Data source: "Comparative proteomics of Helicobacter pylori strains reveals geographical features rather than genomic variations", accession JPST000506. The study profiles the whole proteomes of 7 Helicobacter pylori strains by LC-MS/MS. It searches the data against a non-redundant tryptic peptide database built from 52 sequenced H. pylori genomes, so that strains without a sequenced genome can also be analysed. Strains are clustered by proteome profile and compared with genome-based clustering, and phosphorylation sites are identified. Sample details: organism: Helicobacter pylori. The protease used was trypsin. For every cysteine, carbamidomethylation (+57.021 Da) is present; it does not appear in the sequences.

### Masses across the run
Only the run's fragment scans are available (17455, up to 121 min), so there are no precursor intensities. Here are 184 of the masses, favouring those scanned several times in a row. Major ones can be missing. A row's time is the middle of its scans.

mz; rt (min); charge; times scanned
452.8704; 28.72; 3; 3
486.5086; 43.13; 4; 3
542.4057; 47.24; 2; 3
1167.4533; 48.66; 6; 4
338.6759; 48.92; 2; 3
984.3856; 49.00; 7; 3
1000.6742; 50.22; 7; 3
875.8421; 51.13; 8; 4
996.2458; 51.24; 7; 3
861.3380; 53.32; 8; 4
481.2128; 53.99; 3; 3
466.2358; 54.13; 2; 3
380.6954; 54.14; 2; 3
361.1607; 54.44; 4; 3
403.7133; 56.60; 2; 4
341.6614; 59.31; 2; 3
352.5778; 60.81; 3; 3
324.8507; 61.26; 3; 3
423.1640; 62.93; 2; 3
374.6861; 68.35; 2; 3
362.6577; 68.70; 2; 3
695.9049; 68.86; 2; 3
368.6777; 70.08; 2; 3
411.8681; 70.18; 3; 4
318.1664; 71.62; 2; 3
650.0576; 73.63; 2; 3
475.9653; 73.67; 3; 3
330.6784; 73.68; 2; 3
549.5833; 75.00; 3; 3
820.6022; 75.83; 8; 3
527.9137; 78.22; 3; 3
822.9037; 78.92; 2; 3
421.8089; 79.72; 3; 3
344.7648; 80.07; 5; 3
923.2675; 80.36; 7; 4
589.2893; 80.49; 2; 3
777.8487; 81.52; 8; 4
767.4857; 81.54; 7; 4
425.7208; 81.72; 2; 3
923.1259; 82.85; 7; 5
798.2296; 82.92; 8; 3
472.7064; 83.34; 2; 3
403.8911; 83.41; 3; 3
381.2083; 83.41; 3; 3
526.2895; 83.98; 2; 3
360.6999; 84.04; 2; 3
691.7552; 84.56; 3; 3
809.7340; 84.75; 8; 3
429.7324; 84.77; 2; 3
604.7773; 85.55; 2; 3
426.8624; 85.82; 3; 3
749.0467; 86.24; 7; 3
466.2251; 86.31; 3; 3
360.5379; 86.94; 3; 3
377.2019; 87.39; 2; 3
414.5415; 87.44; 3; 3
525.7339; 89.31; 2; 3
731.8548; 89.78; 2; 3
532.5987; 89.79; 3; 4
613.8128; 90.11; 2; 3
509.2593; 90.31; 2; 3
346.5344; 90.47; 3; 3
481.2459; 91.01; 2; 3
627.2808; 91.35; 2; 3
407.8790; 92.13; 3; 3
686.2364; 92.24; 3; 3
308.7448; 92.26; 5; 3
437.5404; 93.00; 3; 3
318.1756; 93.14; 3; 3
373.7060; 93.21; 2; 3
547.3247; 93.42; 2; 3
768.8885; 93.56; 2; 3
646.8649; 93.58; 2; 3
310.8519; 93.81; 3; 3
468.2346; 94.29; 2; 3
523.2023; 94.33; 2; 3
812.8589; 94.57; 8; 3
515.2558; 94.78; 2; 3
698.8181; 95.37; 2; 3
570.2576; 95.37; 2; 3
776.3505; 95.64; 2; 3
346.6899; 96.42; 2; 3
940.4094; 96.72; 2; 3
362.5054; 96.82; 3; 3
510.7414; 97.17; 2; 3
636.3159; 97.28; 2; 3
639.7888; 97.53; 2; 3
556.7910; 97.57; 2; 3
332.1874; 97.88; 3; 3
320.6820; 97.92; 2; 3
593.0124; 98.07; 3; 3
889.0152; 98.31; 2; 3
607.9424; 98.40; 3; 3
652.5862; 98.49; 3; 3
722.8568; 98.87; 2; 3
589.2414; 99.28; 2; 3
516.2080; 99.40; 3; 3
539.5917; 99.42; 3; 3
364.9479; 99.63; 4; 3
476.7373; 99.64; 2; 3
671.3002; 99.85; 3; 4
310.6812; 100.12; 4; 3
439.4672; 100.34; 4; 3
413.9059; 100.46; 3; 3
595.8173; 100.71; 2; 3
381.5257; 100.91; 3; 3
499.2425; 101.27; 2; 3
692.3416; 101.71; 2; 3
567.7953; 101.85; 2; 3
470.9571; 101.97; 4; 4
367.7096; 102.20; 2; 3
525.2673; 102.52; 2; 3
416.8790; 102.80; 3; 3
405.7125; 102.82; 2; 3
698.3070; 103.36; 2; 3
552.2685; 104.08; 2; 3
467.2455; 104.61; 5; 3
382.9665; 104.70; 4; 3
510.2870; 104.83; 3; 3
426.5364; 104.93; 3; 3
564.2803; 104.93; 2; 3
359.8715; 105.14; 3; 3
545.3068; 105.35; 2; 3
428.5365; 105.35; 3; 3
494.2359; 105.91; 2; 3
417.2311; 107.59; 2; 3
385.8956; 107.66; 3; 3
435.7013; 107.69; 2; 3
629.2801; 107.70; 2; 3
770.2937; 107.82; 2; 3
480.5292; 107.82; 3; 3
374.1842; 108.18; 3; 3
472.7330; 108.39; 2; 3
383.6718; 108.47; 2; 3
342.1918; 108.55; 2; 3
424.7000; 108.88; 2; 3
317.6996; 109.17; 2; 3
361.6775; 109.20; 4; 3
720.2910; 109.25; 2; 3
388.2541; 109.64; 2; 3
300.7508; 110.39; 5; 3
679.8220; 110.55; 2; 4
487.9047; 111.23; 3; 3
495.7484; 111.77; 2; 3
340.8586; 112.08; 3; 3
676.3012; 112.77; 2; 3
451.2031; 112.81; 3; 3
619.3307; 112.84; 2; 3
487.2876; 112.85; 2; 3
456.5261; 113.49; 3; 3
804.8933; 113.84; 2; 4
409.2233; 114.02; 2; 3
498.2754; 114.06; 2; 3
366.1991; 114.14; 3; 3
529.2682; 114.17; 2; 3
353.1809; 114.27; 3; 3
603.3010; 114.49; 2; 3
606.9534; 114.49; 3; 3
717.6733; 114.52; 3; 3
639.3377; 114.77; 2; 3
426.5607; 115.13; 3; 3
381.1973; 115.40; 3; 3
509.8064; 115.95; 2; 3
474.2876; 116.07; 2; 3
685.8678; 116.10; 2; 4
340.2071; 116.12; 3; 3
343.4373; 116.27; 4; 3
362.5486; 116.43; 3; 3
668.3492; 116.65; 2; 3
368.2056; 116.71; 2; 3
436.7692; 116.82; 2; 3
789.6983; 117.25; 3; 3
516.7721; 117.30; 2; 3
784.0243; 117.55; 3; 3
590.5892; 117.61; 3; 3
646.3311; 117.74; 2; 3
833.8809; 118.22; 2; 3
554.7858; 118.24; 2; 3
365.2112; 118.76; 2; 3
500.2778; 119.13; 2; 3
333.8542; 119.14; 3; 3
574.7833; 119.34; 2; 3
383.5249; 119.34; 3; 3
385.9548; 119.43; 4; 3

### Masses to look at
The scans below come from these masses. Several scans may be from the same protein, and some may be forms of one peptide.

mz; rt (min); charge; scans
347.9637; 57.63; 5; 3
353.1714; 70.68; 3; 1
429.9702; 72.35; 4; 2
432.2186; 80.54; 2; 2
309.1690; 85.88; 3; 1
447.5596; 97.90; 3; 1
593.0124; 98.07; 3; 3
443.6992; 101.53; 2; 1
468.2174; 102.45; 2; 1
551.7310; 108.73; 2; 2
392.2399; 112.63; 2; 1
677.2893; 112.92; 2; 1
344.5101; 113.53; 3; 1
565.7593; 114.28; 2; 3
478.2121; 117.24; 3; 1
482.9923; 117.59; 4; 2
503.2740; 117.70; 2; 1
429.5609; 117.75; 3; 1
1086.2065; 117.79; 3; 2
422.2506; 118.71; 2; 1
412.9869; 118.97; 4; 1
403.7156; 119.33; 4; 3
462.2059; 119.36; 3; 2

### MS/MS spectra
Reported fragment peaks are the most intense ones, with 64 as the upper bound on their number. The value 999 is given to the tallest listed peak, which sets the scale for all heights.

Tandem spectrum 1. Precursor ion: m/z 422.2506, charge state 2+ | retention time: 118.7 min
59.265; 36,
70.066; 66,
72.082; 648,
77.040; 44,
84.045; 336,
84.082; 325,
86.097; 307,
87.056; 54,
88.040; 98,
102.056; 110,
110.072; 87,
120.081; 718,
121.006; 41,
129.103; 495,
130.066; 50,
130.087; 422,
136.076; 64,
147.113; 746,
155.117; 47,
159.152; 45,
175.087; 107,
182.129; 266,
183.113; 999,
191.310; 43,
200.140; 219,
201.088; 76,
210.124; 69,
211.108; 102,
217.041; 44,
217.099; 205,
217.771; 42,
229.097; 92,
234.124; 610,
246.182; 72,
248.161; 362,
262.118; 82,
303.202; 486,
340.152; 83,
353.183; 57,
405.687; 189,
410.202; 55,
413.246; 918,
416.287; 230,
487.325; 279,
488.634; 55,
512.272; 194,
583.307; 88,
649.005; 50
Proposed peptide: no reliable match

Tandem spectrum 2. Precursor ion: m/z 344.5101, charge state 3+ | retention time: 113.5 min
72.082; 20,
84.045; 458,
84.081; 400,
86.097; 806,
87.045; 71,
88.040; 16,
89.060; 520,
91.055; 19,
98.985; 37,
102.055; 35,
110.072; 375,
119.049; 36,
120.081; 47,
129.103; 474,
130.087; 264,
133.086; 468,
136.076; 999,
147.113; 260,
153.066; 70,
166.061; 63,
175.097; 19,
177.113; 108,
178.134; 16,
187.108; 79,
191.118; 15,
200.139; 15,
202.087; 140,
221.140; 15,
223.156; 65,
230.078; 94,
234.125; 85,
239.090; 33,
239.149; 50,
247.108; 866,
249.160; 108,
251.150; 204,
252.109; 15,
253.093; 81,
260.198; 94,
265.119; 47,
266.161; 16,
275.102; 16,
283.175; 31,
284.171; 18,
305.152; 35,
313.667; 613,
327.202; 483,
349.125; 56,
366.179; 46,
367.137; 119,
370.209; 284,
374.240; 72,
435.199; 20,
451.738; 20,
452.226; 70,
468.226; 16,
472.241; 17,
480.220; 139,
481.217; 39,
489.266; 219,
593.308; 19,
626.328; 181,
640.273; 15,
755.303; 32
Proposed peptide: EYLHDNIK
Probability: 99%
Next best: none
Ions assigned: 84.045 = imm. E-H2O | 84.081 = imm. K-NH3 | 86.097 = imm. L/I | 88.040 = imm. D | 102.055 = a1 | 110.072 = imm. H | 129.103 = y1-H2O | 130.087 = y1-NH3 | 136.076 = imm. Y | 147.113 = y1 | 223.156 = int. LH-CO | 230.078 = int. DN | 251.150 = int. LH | 253.093 = int. HD | 260.198 = y2 | 265.119 = a2 | 275.102 = b2-H2O | 305.152 = y5-NH3(2+) | 313.667 = y5(2+) | 366.179 = int. LHD | 367.137 = int. HDN | 370.209 = y6(2+) | 374.240 = y3 | 451.738 = y7(2+) | 472.241 = y4-NH3 | 480.220 = int. LHDN | 489.266 = y4 | 626.328 = y5 | 640.273 = b5-H2O | 755.303 = b6-NH3

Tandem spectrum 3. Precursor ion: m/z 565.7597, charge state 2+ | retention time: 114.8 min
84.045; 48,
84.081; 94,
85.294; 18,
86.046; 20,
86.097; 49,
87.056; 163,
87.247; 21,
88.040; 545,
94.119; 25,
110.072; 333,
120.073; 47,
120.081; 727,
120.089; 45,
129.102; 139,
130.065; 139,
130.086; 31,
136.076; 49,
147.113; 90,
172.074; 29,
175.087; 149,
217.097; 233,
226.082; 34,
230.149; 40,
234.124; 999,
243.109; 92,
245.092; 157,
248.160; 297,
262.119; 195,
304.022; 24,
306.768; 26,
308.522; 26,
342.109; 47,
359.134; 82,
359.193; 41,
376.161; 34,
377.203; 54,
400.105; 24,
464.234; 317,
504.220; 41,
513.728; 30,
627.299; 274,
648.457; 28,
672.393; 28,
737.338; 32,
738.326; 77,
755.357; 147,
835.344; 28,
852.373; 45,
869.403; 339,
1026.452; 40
Proposed peptide: NFNQYSETK
Probability: 99%
Next best: none
Ions assigned: 84.045 = imm. E-H2O | 84.081 = imm. K-NH3 | 87.056 = a1 | 120.081 = imm. F | 129.102 = y1-H2O | 130.086 = y1-NH3 | 136.076 = imm. Y | 147.113 = y1 | 230.149 = y2-H2O | 234.124 = a2 | 243.109 = int. NQ | 245.092 = b2-NH3 | 248.160 = y2 | 262.119 = b2 | 359.134 = b3-NH3 | 359.193 = y3-H2O | 376.161 = b3 | 377.203 = y3 | 464.234 = y4 | 504.220 = b4 | 627.299 = y5 | 738.326 = y6-NH3 | 755.357 = y6 | 852.373 = y7-NH3 | 869.403 = y7

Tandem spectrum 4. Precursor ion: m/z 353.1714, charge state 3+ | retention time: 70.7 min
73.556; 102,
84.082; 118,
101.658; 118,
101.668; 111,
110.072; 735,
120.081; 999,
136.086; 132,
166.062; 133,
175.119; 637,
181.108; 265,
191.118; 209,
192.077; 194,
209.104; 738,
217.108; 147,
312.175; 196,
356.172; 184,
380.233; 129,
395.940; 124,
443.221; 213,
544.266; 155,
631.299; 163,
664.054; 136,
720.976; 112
Proposed peptide: AHFASTMHR
Probability: 99%
Next best: none
Ions assigned: 110.072 = imm. H | 120.081 = imm. F | 175.119 = y1 | 181.108 = a2 | 209.104 = b2 | 312.175 = y2 | 356.172 = b3 | 443.221 = y3 | 544.266 = y4 | 631.299 = y5

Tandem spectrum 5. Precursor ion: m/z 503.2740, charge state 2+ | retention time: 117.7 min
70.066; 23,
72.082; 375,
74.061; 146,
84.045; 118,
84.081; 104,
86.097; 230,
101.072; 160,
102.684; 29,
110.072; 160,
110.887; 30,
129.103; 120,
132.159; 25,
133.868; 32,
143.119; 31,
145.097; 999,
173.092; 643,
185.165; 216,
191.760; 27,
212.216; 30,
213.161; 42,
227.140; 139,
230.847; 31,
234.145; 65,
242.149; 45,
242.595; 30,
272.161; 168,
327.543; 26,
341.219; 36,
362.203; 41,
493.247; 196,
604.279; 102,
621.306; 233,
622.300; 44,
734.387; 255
Proposed peptide: TAVIQMQSK
Probability: 99%
Next best: none
Ions assigned: 72.082 = imm. V | 74.061 = a1 | 84.045 = imm. Q-NH3 | 84.081 = imm. K-NH3 | 86.097 = imm. L/I | 101.072 = imm. Q | 129.103 = y1-H2O | 145.097 = a2 | 173.092 = b2 | 185.165 = int. VI-CO | 213.161 = int. VI | 234.145 = y2 | 242.149 = int. IQ | 272.161 = b3 | 341.219 = int. VIQ | 362.203 = y3 | 493.247 = y4 | 604.279 = y5-NH3 | 621.306 = y5 | 734.387 = y6

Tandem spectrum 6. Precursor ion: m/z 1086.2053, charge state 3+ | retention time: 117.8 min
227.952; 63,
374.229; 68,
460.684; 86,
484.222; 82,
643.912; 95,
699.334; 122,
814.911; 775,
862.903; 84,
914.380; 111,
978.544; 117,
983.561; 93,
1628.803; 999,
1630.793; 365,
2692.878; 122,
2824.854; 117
Proposed peptide: unidentified

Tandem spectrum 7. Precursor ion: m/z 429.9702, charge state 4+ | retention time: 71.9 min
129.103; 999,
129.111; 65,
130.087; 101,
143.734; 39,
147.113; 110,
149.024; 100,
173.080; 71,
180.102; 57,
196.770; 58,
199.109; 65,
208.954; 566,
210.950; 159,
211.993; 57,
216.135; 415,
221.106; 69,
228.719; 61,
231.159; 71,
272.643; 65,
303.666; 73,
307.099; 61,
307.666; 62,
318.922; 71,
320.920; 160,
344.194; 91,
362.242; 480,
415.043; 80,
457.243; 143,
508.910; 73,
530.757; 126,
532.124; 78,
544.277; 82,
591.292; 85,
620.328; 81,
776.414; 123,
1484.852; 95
Proposed peptide: SKQEALM[Oxidation]HADEVSKK
Probability: 99%
Next best: none
Ions assigned: 129.103 = y1-H2O | 130.087 = y1-NH3 | 147.113 = y1 | 199.109 = b2-NH3 | 216.135 = b2 | 231.159 = y4(2+) | 272.643 = b5(2+) | 344.194 = b3 | 362.242 = y3 | 457.243 = y8(2+) | 530.757 = y9(2+) | 544.277 = b5 | 776.414 = y7

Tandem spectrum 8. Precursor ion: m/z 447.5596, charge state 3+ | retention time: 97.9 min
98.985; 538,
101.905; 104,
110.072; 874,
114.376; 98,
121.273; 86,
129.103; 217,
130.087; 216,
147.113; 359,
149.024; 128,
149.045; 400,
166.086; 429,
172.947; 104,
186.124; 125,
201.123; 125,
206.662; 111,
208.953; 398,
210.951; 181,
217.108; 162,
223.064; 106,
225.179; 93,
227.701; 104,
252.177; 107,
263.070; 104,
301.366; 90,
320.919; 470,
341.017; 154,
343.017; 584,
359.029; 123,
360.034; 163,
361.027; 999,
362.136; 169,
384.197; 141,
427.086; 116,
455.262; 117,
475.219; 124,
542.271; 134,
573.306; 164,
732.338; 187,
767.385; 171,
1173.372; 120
Proposed peptide: VM[Oxidation]DIVPQNGHSK
Probability: 90%
Next best: none
Ions assigned: 110.072 = imm. H | 129.103 = y1-H2O | 130.087 = y1-NH3 | 147.113 = y1 | 362.136 = b3 | 384.197 = y7(2+) | 475.219 = b4 | 542.271 = y5 | 767.385 = y7

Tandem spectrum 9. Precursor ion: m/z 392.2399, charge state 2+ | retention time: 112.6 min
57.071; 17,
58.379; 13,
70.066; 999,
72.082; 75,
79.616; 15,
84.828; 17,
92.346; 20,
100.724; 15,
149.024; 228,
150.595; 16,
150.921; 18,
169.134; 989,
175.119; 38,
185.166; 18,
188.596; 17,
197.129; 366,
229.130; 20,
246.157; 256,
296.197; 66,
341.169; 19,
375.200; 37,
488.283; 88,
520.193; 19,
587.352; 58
Proposed peptide: PVVIEAR
Probability: 98%
Next best: none
Ions assigned: 70.066 = imm. P | 72.082 = imm. V | 169.134 = a2 | 175.119 = y1 | 197.129 = b2 | 229.130 = y2-NH3 | 246.157 = y2 | 296.197 = b3 | 375.200 = y3 | 488.283 = y4 | 587.352 = y5

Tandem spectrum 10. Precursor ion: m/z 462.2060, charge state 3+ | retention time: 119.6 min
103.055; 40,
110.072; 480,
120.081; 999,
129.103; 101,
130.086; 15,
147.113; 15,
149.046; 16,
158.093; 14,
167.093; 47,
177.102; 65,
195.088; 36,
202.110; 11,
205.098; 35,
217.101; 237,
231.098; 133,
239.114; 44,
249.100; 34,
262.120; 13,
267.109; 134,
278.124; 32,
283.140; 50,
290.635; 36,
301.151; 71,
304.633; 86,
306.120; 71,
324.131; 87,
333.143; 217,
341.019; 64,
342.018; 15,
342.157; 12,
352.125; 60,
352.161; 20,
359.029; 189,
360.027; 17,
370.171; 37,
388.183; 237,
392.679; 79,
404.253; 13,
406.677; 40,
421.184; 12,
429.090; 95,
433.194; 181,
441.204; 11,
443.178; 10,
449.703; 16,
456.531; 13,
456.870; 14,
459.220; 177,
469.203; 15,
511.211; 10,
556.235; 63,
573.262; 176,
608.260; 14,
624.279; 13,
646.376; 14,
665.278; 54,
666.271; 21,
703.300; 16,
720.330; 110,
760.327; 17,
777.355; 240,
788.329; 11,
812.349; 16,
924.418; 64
Proposed peptide: HEGHFGFNASN[Ammonia-loss]GK
Probability: 75%
Next best: none
Ions assigned: 110.072 = imm. H | 120.081 = imm. F | 129.103 = y1-H2O | 130.086 = y1-NH3 | 147.113 = y1 | 167.093 = int. GH-CO | 177.102 = int. FG-CO | 195.088 = int. GH | 205.098 = int. FG | 231.098 = b4(2+) | 239.114 = a2 | 249.100 = b2-H2O | 262.120 = int. FN | 267.109 = b2 | 283.140 = y3-H2O | 301.151 = y3 | 304.633 = b5(2+) | 306.120 = b3-H2O | 324.131 = b3 | 333.143 = b6(2+) | 342.157 = int. GHF | 352.161 = y7-NH3(2+) | 370.171 = y4-H2O | 388.183 = y4 | 406.677 = b7(2+) | 443.178 = b4-H2O | 456.531 = precursor-NH3(3+) | 456.870 = precursor-NH3(3+) M+1 | 459.220 = y5 | 556.235 = y6-NH3 | 573.262 = y6 | 608.260 = b5 | 624.279 = y12(2+) | 665.278 = b6 | 703.300 = y7-NH3 | 720.330 = y7 | 760.327 = y8-NH3 | 777.355 = y8 | 812.349 = b7 | 924.418 = y9

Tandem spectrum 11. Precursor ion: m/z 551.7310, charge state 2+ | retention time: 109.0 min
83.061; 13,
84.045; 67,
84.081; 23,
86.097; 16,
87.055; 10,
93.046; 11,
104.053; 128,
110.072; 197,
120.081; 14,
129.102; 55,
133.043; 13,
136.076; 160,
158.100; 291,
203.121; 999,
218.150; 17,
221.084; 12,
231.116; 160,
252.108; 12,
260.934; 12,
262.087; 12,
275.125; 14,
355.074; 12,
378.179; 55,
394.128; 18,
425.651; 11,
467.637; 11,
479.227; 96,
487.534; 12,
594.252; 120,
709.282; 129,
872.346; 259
Proposed peptide: MVYDDTCAK
Probability: 99%
Next best: none
Ions assigned: 84.081 = imm. K-NH3 | 104.053 = imm. M | 129.102 = y1-H2O | 133.043 = imm. C(cam) | 136.076 = imm. Y | 203.121 = a2 | 218.150 = y2 | 231.116 = b2 | 262.087 = int. TC | 378.179 = y3 | 479.227 = y4 | 594.252 = y5 | 709.282 = y6 | 872.346 = y7

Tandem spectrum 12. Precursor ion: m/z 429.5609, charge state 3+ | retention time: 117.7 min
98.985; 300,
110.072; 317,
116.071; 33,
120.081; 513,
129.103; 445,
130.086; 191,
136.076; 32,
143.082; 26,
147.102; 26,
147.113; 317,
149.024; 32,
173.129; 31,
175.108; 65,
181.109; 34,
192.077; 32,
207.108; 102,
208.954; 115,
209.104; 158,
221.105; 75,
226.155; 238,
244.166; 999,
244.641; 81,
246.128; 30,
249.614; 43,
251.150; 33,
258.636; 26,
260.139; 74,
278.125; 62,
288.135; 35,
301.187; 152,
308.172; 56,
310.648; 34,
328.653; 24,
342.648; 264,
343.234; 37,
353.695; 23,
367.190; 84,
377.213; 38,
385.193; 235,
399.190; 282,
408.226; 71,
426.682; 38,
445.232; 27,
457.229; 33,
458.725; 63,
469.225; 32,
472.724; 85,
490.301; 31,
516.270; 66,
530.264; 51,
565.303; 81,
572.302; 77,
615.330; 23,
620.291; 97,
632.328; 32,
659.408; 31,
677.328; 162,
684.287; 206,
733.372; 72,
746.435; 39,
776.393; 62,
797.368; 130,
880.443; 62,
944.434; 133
Proposed peptide: RM[Oxidation]HGGEIFVPK
Probability: 99%
Next best: none
Ions assigned: 110.072 = imm. H | 120.081 = imm. F | 129.103 = y1-H2O | 130.086 = y1-NH3 | 147.113 = y1 | 221.105 = b3(2+) | 226.155 = y2-H2O | 244.166 = y2 | 249.614 = b4(2+) | 278.125 = b5(2+) | 342.648 = b6(2+) | 343.234 = y3 | 399.190 = b7(2+) | 408.226 = precursor-CH4SO(3+) | 472.724 = b8(2+) | 490.301 = y4 | 620.291 = b6-CH4SO | 684.287 = b6 | 733.372 = b7-CH4SO | 797.368 = b7 | 880.443 = b8-CH4SO | 944.434 = b8

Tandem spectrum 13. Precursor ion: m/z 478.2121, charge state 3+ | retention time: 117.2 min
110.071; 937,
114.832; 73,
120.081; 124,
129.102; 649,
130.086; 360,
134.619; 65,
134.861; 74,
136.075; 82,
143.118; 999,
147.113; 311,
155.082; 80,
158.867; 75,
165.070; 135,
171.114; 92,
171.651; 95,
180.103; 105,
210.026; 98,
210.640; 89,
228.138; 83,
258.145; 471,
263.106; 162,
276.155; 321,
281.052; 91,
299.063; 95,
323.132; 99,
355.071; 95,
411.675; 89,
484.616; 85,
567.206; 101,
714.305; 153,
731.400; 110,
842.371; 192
Proposed peptide: GLM[Oxidation]CIGAHADDEK
Probability: 90%
Next best: none
Ions assigned: 110.071 = imm. H | 129.102 = y1-H2O | 130.086 = y1-NH3 | 143.118 = a2 | 147.113 = y1 | 171.114 = b2 | 258.145 = y2-H2O | 276.155 = y2 | 714.305 = y6 | 842.371 = y8

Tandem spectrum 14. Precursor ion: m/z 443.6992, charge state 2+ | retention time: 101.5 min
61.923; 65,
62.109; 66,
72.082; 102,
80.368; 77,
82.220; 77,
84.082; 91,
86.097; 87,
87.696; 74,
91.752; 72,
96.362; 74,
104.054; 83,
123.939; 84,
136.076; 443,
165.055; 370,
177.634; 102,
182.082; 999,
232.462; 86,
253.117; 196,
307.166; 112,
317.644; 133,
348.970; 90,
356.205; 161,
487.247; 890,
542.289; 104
Proposed peptide: RGAAMM[Oxidation]AY
Probability: 98%
Next best: none
Ions assigned: 104.054 = imm. M | 136.076 = imm. Y | 182.082 = y1 | 253.117 = y2 | 317.644 = b6(2+) | 356.205 = b4 | 487.247 = b5

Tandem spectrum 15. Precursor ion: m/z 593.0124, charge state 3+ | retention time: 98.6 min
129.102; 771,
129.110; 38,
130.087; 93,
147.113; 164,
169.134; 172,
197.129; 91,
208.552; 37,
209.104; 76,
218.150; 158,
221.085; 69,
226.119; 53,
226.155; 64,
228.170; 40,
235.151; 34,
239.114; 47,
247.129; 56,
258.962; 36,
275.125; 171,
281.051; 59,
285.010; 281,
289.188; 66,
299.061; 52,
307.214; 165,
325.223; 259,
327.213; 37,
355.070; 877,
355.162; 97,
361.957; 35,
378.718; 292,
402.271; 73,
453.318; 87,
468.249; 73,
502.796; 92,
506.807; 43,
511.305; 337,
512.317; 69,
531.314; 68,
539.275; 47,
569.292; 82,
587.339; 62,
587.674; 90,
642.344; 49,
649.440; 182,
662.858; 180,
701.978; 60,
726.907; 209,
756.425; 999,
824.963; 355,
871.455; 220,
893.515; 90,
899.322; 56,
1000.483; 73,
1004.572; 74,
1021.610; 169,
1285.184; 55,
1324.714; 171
Proposed peptide: KPVKPVKEDPQELAAK
Probability: 99%
Next best: none
Ions assigned: 129.102 = y1-H2O | 130.087 = y1-NH3 | 147.113 = y1 | 169.134 = int. PV-CO | 197.129 = int. PV | 218.150 = y2 | 226.119 = int. PQ | 226.155 = b2 | 228.170 = int. VK | 289.188 = y3 | 307.214 = b3-H2O | 325.223 = b3 | 355.162 = int. PQE | 378.718 = y7(2+) | 402.271 = y4 | 453.318 = b4 | 502.796 = b9-NH3(2+) | 511.305 = b9(2+) | 531.314 = y5 | 569.292 = int. PVKED | 587.339 = precursor-NH3(3+) | 587.674 = precursor-NH3(3+) M+1 | 642.344 = y6-NH3 | 649.440 = b6 | 662.858 = y12(2+) | 726.907 = y13(2+) | 756.425 = y7 | 824.963 = y15(2+) | 871.455 = y8 | 1000.483 = y9 | 1004.572 = b9-NH3 | 1021.610 = b9 | 1324.714 = y12

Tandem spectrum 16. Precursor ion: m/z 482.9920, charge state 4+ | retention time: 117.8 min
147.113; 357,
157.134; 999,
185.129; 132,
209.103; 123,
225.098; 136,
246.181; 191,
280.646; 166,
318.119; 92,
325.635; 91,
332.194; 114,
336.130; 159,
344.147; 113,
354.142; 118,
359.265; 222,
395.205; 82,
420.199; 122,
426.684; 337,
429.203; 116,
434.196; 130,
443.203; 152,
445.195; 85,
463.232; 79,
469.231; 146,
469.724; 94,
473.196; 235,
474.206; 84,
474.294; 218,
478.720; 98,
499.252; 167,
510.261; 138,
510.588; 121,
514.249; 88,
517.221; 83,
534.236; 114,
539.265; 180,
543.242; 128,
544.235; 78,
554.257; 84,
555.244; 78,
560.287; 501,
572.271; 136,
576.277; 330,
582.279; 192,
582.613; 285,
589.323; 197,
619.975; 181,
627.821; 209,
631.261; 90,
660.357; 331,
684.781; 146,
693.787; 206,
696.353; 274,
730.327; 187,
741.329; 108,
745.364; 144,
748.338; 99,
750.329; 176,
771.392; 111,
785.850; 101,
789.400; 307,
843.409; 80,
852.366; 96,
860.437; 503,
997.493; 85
Proposed peptide: ALESHHASVHAEAN[Deamidated]DLVK
Probability: 99%
Next best: none
Ions assigned: 147.113 = y1 | 157.134 = a2 | 185.129 = b2 | 209.103 = int. HA | 225.098 = int. SH | 246.181 = y2 | 336.130 = int. ESH-H2O | 344.147 = int. N[Deamidated]DL | 354.142 = int. ESH | 359.265 = y3 | 395.205 = y7(2+) | 474.294 = y4 | 499.252 = y9(2+) | 510.261 = y14(3+) | 539.265 = y15(3+) | 582.279 = y16(3+) | 582.613 = y16(3+) M+1 | 589.323 = y5 | 619.975 = y17(3+) | 627.821 = y12(2+) | 660.357 = y6 | 696.353 = y13(2+) | 771.392 = y7-H2O | 785.850 = b15(2+) | 789.400 = y7 | 843.409 = y8-NH3 | 860.437 = y8 | 997.493 = y9

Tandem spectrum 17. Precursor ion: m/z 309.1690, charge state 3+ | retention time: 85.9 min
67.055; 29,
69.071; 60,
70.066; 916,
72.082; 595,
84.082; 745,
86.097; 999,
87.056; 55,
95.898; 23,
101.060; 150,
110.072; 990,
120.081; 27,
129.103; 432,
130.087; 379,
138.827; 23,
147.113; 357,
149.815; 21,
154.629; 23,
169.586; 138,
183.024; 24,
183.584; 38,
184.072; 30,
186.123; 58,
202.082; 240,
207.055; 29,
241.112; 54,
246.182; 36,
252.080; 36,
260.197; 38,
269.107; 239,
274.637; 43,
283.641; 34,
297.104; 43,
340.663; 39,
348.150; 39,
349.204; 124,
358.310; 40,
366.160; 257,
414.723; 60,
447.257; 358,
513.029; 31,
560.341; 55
Proposed peptide: PMHISNVK
Probability: 99%
Next best: none
Ions assigned: 70.066 = imm. P | 72.082 = imm. V | 84.082 = imm. K-NH3 | 86.097 = imm. L/I | 87.056 = imm. N | 110.072 = imm. H | 129.103 = y1-H2O | 130.087 = y1-NH3 | 147.113 = y1 | 183.584 = b3(2+) | 184.072 = int. SN-H2O | 202.082 = int. SN | 241.112 = int. MH-CO | 246.182 = y2 | 269.107 = int. MH | 274.637 = b5-H2O(2+) | 283.641 = b5(2+) | 340.663 = b6(2+) | 348.150 = b3-H2O | 349.204 = y6(2+) | 366.160 = b3 | 414.723 = y7(2+) | 447.257 = y4 | 560.341 = y5

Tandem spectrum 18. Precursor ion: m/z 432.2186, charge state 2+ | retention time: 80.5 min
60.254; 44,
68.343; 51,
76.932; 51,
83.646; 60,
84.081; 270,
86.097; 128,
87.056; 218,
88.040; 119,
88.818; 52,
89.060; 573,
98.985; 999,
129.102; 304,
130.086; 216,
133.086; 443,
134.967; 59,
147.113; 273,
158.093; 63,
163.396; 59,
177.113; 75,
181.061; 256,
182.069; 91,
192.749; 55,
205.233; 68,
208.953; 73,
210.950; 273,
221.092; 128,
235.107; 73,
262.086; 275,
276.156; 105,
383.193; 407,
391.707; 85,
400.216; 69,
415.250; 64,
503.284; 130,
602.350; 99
Proposed peptide: NM[Oxidation]VNLEK
Probability: 98%
Next best: none
Ions assigned: 84.081 = imm. K-NH3 | 86.097 = imm. L/I | 87.056 = a1 | 129.102 = y1-H2O | 130.086 = y1-NH3 | 147.113 = y1 | 262.086 = b2 | 276.156 = y2 | 503.284 = y4 | 602.350 = y5

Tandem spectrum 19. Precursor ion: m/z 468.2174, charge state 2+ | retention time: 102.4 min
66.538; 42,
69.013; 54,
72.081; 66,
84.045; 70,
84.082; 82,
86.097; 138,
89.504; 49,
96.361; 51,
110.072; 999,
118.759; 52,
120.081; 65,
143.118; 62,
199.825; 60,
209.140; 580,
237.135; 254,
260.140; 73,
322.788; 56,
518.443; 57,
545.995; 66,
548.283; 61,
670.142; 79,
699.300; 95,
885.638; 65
Proposed peptide: no reliable match

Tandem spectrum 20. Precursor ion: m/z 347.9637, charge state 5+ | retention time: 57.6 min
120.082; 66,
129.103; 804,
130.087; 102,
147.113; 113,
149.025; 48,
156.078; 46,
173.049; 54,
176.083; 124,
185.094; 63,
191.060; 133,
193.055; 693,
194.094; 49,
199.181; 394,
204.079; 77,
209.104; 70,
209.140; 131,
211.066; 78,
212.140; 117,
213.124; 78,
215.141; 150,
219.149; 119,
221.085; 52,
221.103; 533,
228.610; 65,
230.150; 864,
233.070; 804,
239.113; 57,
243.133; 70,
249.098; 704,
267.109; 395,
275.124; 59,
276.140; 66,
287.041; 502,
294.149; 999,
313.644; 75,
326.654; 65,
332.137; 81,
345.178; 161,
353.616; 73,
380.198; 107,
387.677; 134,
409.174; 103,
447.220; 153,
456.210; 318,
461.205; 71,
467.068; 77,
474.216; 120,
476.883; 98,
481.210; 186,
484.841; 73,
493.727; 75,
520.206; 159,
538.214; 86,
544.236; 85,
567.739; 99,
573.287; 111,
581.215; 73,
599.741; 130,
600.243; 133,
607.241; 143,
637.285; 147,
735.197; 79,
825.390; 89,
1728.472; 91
Proposed peptide: IIEHM[Oxidation]NAHHVEDM[Oxidation]K
Probability: 99%
Next best: none
Ions assigned: 129.103 = y1-H2O | 130.087 = y1-NH3 | 147.113 = y1 | 199.181 = a2 | 230.150 = y2-CH4SO | 276.140 = y2-H2O | 294.149 = y2 | 345.178 = y3-CH4SO | 387.677 = y6(2+) | 409.174 = y3 | 456.210 = y7(2+) | 474.216 = y4-CH4SO | 520.206 = y4-H2O | 538.214 = y4 | 573.287 = y5-CH4SO | 637.285 = y5 | 825.390 = b7

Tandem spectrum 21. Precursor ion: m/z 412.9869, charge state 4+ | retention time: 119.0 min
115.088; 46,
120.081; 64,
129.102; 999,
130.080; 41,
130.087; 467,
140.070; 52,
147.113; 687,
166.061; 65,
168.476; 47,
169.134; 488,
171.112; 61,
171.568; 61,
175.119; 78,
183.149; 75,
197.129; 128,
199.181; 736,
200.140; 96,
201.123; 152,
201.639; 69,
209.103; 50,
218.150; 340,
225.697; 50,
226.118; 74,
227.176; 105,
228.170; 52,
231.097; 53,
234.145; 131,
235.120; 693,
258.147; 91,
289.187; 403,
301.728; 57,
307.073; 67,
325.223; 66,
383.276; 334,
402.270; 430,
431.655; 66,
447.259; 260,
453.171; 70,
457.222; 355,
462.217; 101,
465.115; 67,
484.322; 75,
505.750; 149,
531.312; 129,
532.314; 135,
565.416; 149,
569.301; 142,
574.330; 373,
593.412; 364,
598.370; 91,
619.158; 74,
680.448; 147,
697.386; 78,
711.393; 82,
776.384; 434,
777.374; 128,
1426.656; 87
Against scan 15, the neutral mass is about 128.10 Da lighter. Recurring here: scan 15's y1, y2, y3, y4 and y5. Shifted by that mass, divided by the ion's charge: that scan's b3 to 197.129 (b2 here), b4 to 325.223 (b3 here), b9(2+) to 447.259 (b8(2+) here).
Proposed peptide: PVKPVKEDPQELAAK
Probability: 99%
Next best: none
Ions assigned: 129.102 = y1-H2O | 130.087 = y1-NH3 | 147.113 = y1 | 169.134 = a2 | 197.129 = b2 | 200.140 = y2-H2O | 201.123 = y2-NH3 | 201.639 = y4(2+) | 218.150 = y2 | 289.187 = y3 | 325.223 = b3 | 402.270 = y4 | 447.259 = b8(2+) | 531.312 = y5

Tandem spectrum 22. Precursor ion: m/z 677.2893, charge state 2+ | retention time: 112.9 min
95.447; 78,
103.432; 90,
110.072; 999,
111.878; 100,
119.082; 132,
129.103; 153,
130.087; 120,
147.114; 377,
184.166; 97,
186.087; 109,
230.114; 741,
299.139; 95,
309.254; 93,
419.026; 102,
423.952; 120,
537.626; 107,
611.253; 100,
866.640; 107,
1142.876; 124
Proposed peptide: none found

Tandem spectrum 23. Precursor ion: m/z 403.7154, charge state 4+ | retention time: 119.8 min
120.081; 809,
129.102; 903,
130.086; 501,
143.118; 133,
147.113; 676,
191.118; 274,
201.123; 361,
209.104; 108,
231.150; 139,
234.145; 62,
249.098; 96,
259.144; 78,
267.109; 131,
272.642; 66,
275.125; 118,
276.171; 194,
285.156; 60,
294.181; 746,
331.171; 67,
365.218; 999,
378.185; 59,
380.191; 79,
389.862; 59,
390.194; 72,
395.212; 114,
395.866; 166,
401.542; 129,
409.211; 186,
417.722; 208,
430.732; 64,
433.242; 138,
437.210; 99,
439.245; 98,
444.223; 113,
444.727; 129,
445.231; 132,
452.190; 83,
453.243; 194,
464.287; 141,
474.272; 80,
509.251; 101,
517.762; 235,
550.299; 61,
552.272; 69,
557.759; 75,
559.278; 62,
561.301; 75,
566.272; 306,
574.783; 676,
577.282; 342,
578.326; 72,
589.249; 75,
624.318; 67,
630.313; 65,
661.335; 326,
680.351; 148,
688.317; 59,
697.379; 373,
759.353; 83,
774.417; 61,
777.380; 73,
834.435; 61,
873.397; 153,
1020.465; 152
Proposed peptide: KFGQVHHAENVAFK
Probability: 99%
Next best: none
Ions assigned: 120.081 = imm. F | 129.102 = y1-H2O | 130.086 = y1-NH3 | 147.113 = y1 | 209.104 = int. HA | 259.144 = b2-NH3 | 275.125 = int. HH | 276.171 = b2 | 285.156 = int. GQV | 294.181 = y2 | 365.218 = y3 | 409.211 = b7-NH3(2+) | 417.722 = b7(2+) | 444.223 = b4-NH3 | 444.727 = b8-NH3(2+) | 445.231 = int. VHHA | 452.190 = int. HAEN | 453.243 = b8(2+) | 464.287 = y4 | 509.251 = b9-NH3(2+) | 517.762 = b9(2+) | 561.301 = y5-NH3 | 566.272 = b10-NH3(2+) | 574.783 = b10(2+) | 578.326 = y5 | 624.318 = b11(2+) | 680.351 = b6-NH3 | 697.379 = b6 | 834.435 = b7

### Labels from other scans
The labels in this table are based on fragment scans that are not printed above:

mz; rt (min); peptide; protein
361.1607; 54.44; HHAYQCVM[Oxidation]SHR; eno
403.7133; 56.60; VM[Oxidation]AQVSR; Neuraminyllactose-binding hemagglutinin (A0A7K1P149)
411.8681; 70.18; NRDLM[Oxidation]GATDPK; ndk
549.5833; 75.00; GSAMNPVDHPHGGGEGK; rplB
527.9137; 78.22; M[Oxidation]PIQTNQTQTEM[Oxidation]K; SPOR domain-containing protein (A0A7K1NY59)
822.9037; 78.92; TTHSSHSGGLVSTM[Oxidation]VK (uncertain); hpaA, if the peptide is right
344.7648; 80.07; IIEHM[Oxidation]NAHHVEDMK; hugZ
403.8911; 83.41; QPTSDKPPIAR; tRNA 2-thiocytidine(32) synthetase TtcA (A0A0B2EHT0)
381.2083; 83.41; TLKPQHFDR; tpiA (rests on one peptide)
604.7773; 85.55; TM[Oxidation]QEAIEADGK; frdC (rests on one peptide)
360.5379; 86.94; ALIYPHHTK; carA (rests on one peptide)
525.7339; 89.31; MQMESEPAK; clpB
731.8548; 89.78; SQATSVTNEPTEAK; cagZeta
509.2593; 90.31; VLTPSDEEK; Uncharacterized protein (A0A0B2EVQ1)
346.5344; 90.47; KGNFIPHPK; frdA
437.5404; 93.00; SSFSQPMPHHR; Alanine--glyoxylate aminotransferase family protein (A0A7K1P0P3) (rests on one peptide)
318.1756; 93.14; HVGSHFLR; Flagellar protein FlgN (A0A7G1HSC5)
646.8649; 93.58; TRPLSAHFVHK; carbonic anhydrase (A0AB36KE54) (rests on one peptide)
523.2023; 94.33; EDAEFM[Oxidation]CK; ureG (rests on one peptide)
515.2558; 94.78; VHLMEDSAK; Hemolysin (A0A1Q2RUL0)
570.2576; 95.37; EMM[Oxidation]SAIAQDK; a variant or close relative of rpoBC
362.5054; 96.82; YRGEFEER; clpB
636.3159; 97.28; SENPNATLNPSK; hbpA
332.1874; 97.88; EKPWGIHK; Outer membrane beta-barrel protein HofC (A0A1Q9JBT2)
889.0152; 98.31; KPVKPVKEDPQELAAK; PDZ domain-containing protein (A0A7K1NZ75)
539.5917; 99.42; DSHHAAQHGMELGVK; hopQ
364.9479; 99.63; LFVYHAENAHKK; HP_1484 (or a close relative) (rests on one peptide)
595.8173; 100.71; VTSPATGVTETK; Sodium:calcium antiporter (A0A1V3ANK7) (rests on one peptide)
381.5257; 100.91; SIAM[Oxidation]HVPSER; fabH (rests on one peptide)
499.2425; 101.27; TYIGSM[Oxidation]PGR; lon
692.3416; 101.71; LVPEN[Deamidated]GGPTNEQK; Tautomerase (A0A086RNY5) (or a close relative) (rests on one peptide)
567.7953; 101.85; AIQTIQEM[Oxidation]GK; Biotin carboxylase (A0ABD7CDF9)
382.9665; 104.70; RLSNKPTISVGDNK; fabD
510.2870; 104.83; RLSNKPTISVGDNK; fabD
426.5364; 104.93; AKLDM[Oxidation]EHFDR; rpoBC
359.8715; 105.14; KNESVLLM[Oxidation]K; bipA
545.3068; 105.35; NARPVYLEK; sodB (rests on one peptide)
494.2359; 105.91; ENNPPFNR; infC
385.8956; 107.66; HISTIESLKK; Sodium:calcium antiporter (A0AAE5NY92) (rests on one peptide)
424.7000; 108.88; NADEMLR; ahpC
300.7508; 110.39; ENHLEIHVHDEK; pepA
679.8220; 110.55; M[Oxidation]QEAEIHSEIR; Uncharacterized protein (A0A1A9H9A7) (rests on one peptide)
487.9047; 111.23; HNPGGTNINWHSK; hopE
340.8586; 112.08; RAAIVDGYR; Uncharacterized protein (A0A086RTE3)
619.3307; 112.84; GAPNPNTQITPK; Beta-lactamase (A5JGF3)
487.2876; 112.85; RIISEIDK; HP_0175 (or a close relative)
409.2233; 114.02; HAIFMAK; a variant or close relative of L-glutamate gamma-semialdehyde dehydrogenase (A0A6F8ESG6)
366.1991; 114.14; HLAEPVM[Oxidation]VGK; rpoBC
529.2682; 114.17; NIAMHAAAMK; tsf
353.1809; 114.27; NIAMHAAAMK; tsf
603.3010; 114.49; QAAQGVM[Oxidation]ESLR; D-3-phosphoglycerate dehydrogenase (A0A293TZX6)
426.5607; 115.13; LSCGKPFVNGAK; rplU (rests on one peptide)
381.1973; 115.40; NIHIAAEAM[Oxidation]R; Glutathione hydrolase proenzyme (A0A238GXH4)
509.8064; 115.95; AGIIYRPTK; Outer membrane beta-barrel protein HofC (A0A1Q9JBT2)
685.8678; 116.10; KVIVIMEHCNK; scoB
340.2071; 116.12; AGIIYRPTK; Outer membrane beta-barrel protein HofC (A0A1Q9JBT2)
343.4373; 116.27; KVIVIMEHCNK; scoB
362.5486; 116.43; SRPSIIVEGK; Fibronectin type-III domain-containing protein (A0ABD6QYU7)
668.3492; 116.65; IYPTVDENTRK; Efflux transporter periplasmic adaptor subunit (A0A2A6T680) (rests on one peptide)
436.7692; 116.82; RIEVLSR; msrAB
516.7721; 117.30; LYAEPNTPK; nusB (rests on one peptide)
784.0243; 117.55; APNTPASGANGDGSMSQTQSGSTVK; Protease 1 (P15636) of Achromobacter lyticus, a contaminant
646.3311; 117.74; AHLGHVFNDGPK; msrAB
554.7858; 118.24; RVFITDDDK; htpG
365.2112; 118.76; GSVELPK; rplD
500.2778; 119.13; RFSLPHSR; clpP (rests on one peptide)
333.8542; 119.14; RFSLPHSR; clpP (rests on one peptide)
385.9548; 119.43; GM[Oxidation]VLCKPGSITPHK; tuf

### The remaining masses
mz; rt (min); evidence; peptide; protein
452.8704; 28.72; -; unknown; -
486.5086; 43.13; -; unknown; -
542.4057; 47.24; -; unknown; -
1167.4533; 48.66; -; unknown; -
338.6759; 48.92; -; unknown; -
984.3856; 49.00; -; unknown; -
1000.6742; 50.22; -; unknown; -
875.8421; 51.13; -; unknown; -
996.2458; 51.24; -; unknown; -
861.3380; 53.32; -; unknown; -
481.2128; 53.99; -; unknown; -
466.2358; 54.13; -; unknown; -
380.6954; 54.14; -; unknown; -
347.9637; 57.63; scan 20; IIEHM[Oxidation]NAHHVEDM[Oxidation]K; hugZ
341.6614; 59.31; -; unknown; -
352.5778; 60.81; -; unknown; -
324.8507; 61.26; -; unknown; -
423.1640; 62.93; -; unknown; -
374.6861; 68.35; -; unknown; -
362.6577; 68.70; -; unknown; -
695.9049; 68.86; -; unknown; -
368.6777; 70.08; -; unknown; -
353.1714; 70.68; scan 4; AHFASTMHR; Outer membrane protein (A0AB74KMB0)
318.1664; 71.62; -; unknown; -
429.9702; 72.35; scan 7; SKQEALM[Oxidation]HADEVSKK; SPOR domain-containing protein (A0A7K1NY59)
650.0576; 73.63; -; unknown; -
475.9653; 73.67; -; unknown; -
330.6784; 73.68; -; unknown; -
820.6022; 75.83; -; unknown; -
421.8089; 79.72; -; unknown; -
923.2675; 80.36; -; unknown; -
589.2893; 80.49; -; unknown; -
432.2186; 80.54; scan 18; NM[Oxidation]VNLEK; Uncharacterized protein (A0A7K1P1W6)
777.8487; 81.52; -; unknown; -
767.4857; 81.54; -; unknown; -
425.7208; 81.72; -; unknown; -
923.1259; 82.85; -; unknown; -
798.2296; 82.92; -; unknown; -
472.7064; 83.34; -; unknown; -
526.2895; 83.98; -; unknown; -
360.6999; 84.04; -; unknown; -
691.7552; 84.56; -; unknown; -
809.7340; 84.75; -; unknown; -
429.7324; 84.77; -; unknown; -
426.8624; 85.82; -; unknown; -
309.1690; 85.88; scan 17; PMHISNVK; rplX
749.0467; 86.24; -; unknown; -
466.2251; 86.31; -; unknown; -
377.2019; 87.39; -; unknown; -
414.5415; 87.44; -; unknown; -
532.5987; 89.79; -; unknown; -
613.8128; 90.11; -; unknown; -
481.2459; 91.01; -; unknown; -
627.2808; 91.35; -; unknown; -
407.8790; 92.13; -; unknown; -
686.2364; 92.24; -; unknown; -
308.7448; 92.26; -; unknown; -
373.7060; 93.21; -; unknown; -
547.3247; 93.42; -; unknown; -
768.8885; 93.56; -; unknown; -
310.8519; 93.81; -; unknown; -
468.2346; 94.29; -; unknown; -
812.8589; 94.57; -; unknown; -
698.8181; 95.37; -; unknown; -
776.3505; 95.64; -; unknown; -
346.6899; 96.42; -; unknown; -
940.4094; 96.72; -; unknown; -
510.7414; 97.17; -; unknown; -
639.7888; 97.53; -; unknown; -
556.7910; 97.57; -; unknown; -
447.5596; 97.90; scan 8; VM[Oxidation]DIVPQNGHSK; Cadmium, zinc and cobalt-transporting ATPase (A0AAX0RJL9)
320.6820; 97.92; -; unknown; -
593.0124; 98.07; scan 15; KPVKPVKEDPQELAAK; PDZ domain-containing protein (A0A7K1NZ75)
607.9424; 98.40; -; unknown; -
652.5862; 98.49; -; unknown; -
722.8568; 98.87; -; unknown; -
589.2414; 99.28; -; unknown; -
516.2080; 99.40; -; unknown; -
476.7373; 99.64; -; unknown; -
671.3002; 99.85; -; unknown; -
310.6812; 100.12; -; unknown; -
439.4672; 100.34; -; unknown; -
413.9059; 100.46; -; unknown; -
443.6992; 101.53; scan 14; RGAAMM[Oxidation]AY; porC
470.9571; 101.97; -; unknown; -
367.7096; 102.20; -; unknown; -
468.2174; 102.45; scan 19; unknown; -
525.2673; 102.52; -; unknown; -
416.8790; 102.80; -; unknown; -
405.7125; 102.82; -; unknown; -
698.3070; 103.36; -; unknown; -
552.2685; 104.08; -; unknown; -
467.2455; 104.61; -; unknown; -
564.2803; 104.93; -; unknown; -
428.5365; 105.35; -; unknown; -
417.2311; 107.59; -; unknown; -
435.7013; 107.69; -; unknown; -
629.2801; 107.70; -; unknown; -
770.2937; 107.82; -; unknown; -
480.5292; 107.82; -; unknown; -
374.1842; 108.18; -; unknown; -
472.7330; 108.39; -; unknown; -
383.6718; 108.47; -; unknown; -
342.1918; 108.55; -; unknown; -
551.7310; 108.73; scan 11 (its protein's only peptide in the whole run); MVYDDTCAK; Rhodanese (A0A2A6XEB5) (rests on one peptide)
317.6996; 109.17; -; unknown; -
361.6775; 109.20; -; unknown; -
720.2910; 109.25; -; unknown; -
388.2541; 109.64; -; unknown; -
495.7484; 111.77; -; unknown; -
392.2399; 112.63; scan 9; PVVIEAR; SPOR domain-containing protein (A0A7K1NY59)
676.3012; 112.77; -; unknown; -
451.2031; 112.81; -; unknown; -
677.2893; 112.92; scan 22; unknown; -
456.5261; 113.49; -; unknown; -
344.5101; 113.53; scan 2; EYLHDNIK; metK
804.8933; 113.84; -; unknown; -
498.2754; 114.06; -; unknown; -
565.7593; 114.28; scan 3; NFNQYSETK; Uncharacterized protein (A0A7K1P1W6)
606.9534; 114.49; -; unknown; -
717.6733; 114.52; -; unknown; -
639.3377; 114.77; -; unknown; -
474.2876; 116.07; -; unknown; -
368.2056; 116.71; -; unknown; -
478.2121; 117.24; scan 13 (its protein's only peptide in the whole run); GLM[Oxidation]CIGAHADDEK; Pyridoxal phosphate homeostasis protein (A0A7K1P0Z5) (rests on one peptide)
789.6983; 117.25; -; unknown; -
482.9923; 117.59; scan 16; ALESHHASVHAEAN[Deamidated]DLVK; Hemolysin (A0A1Q2RUL0)
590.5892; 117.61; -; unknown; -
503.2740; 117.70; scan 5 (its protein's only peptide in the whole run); TAVIQMQSK; Carbon-nitrogen hydrolase family protein (A0A7K1NYI6) (rests on one peptide)
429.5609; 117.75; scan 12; RM[Oxidation]HGGEIFVPK; pseB
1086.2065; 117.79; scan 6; unknown; -
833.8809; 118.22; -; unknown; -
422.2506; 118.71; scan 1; unknown; -
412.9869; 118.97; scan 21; PVKPVKEDPQELAAK; PDZ domain-containing protein (A0A7K1NZ75)
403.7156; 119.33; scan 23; KFGQVHHAENVAFK; hugZ
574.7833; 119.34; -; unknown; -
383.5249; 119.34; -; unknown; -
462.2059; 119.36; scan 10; HEGHFGFNASN[Ammonia-loss]GK (uncertain); groEL, if the peptide is right

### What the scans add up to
- Scans 3 and 18: 2 peptides of Uncharacterized protein (F7218_07575, A0A7K1P1W6). These scans cover residues 52-58 and 63-71 of its 289 residues.
- Scans 7 and 9: 2 peptides of SPOR domain-containing protein (F7218_00255, A0A7K1NY59). These scans cover residues 245-259 and 263-269 of its 269 residues.
- Scans 15 and 21: 2 peptides of PDZ domain-containing protein (F7218_02155, A0A7K1NZ75). These scans cover residues 32-47 of its 459 residues.
- Scans 20 and 23: 2 peptides of Heme oxygenase HugZ (hugZ, O25087). These scans cover residues 5-18 and 23-36 of its 251 residues.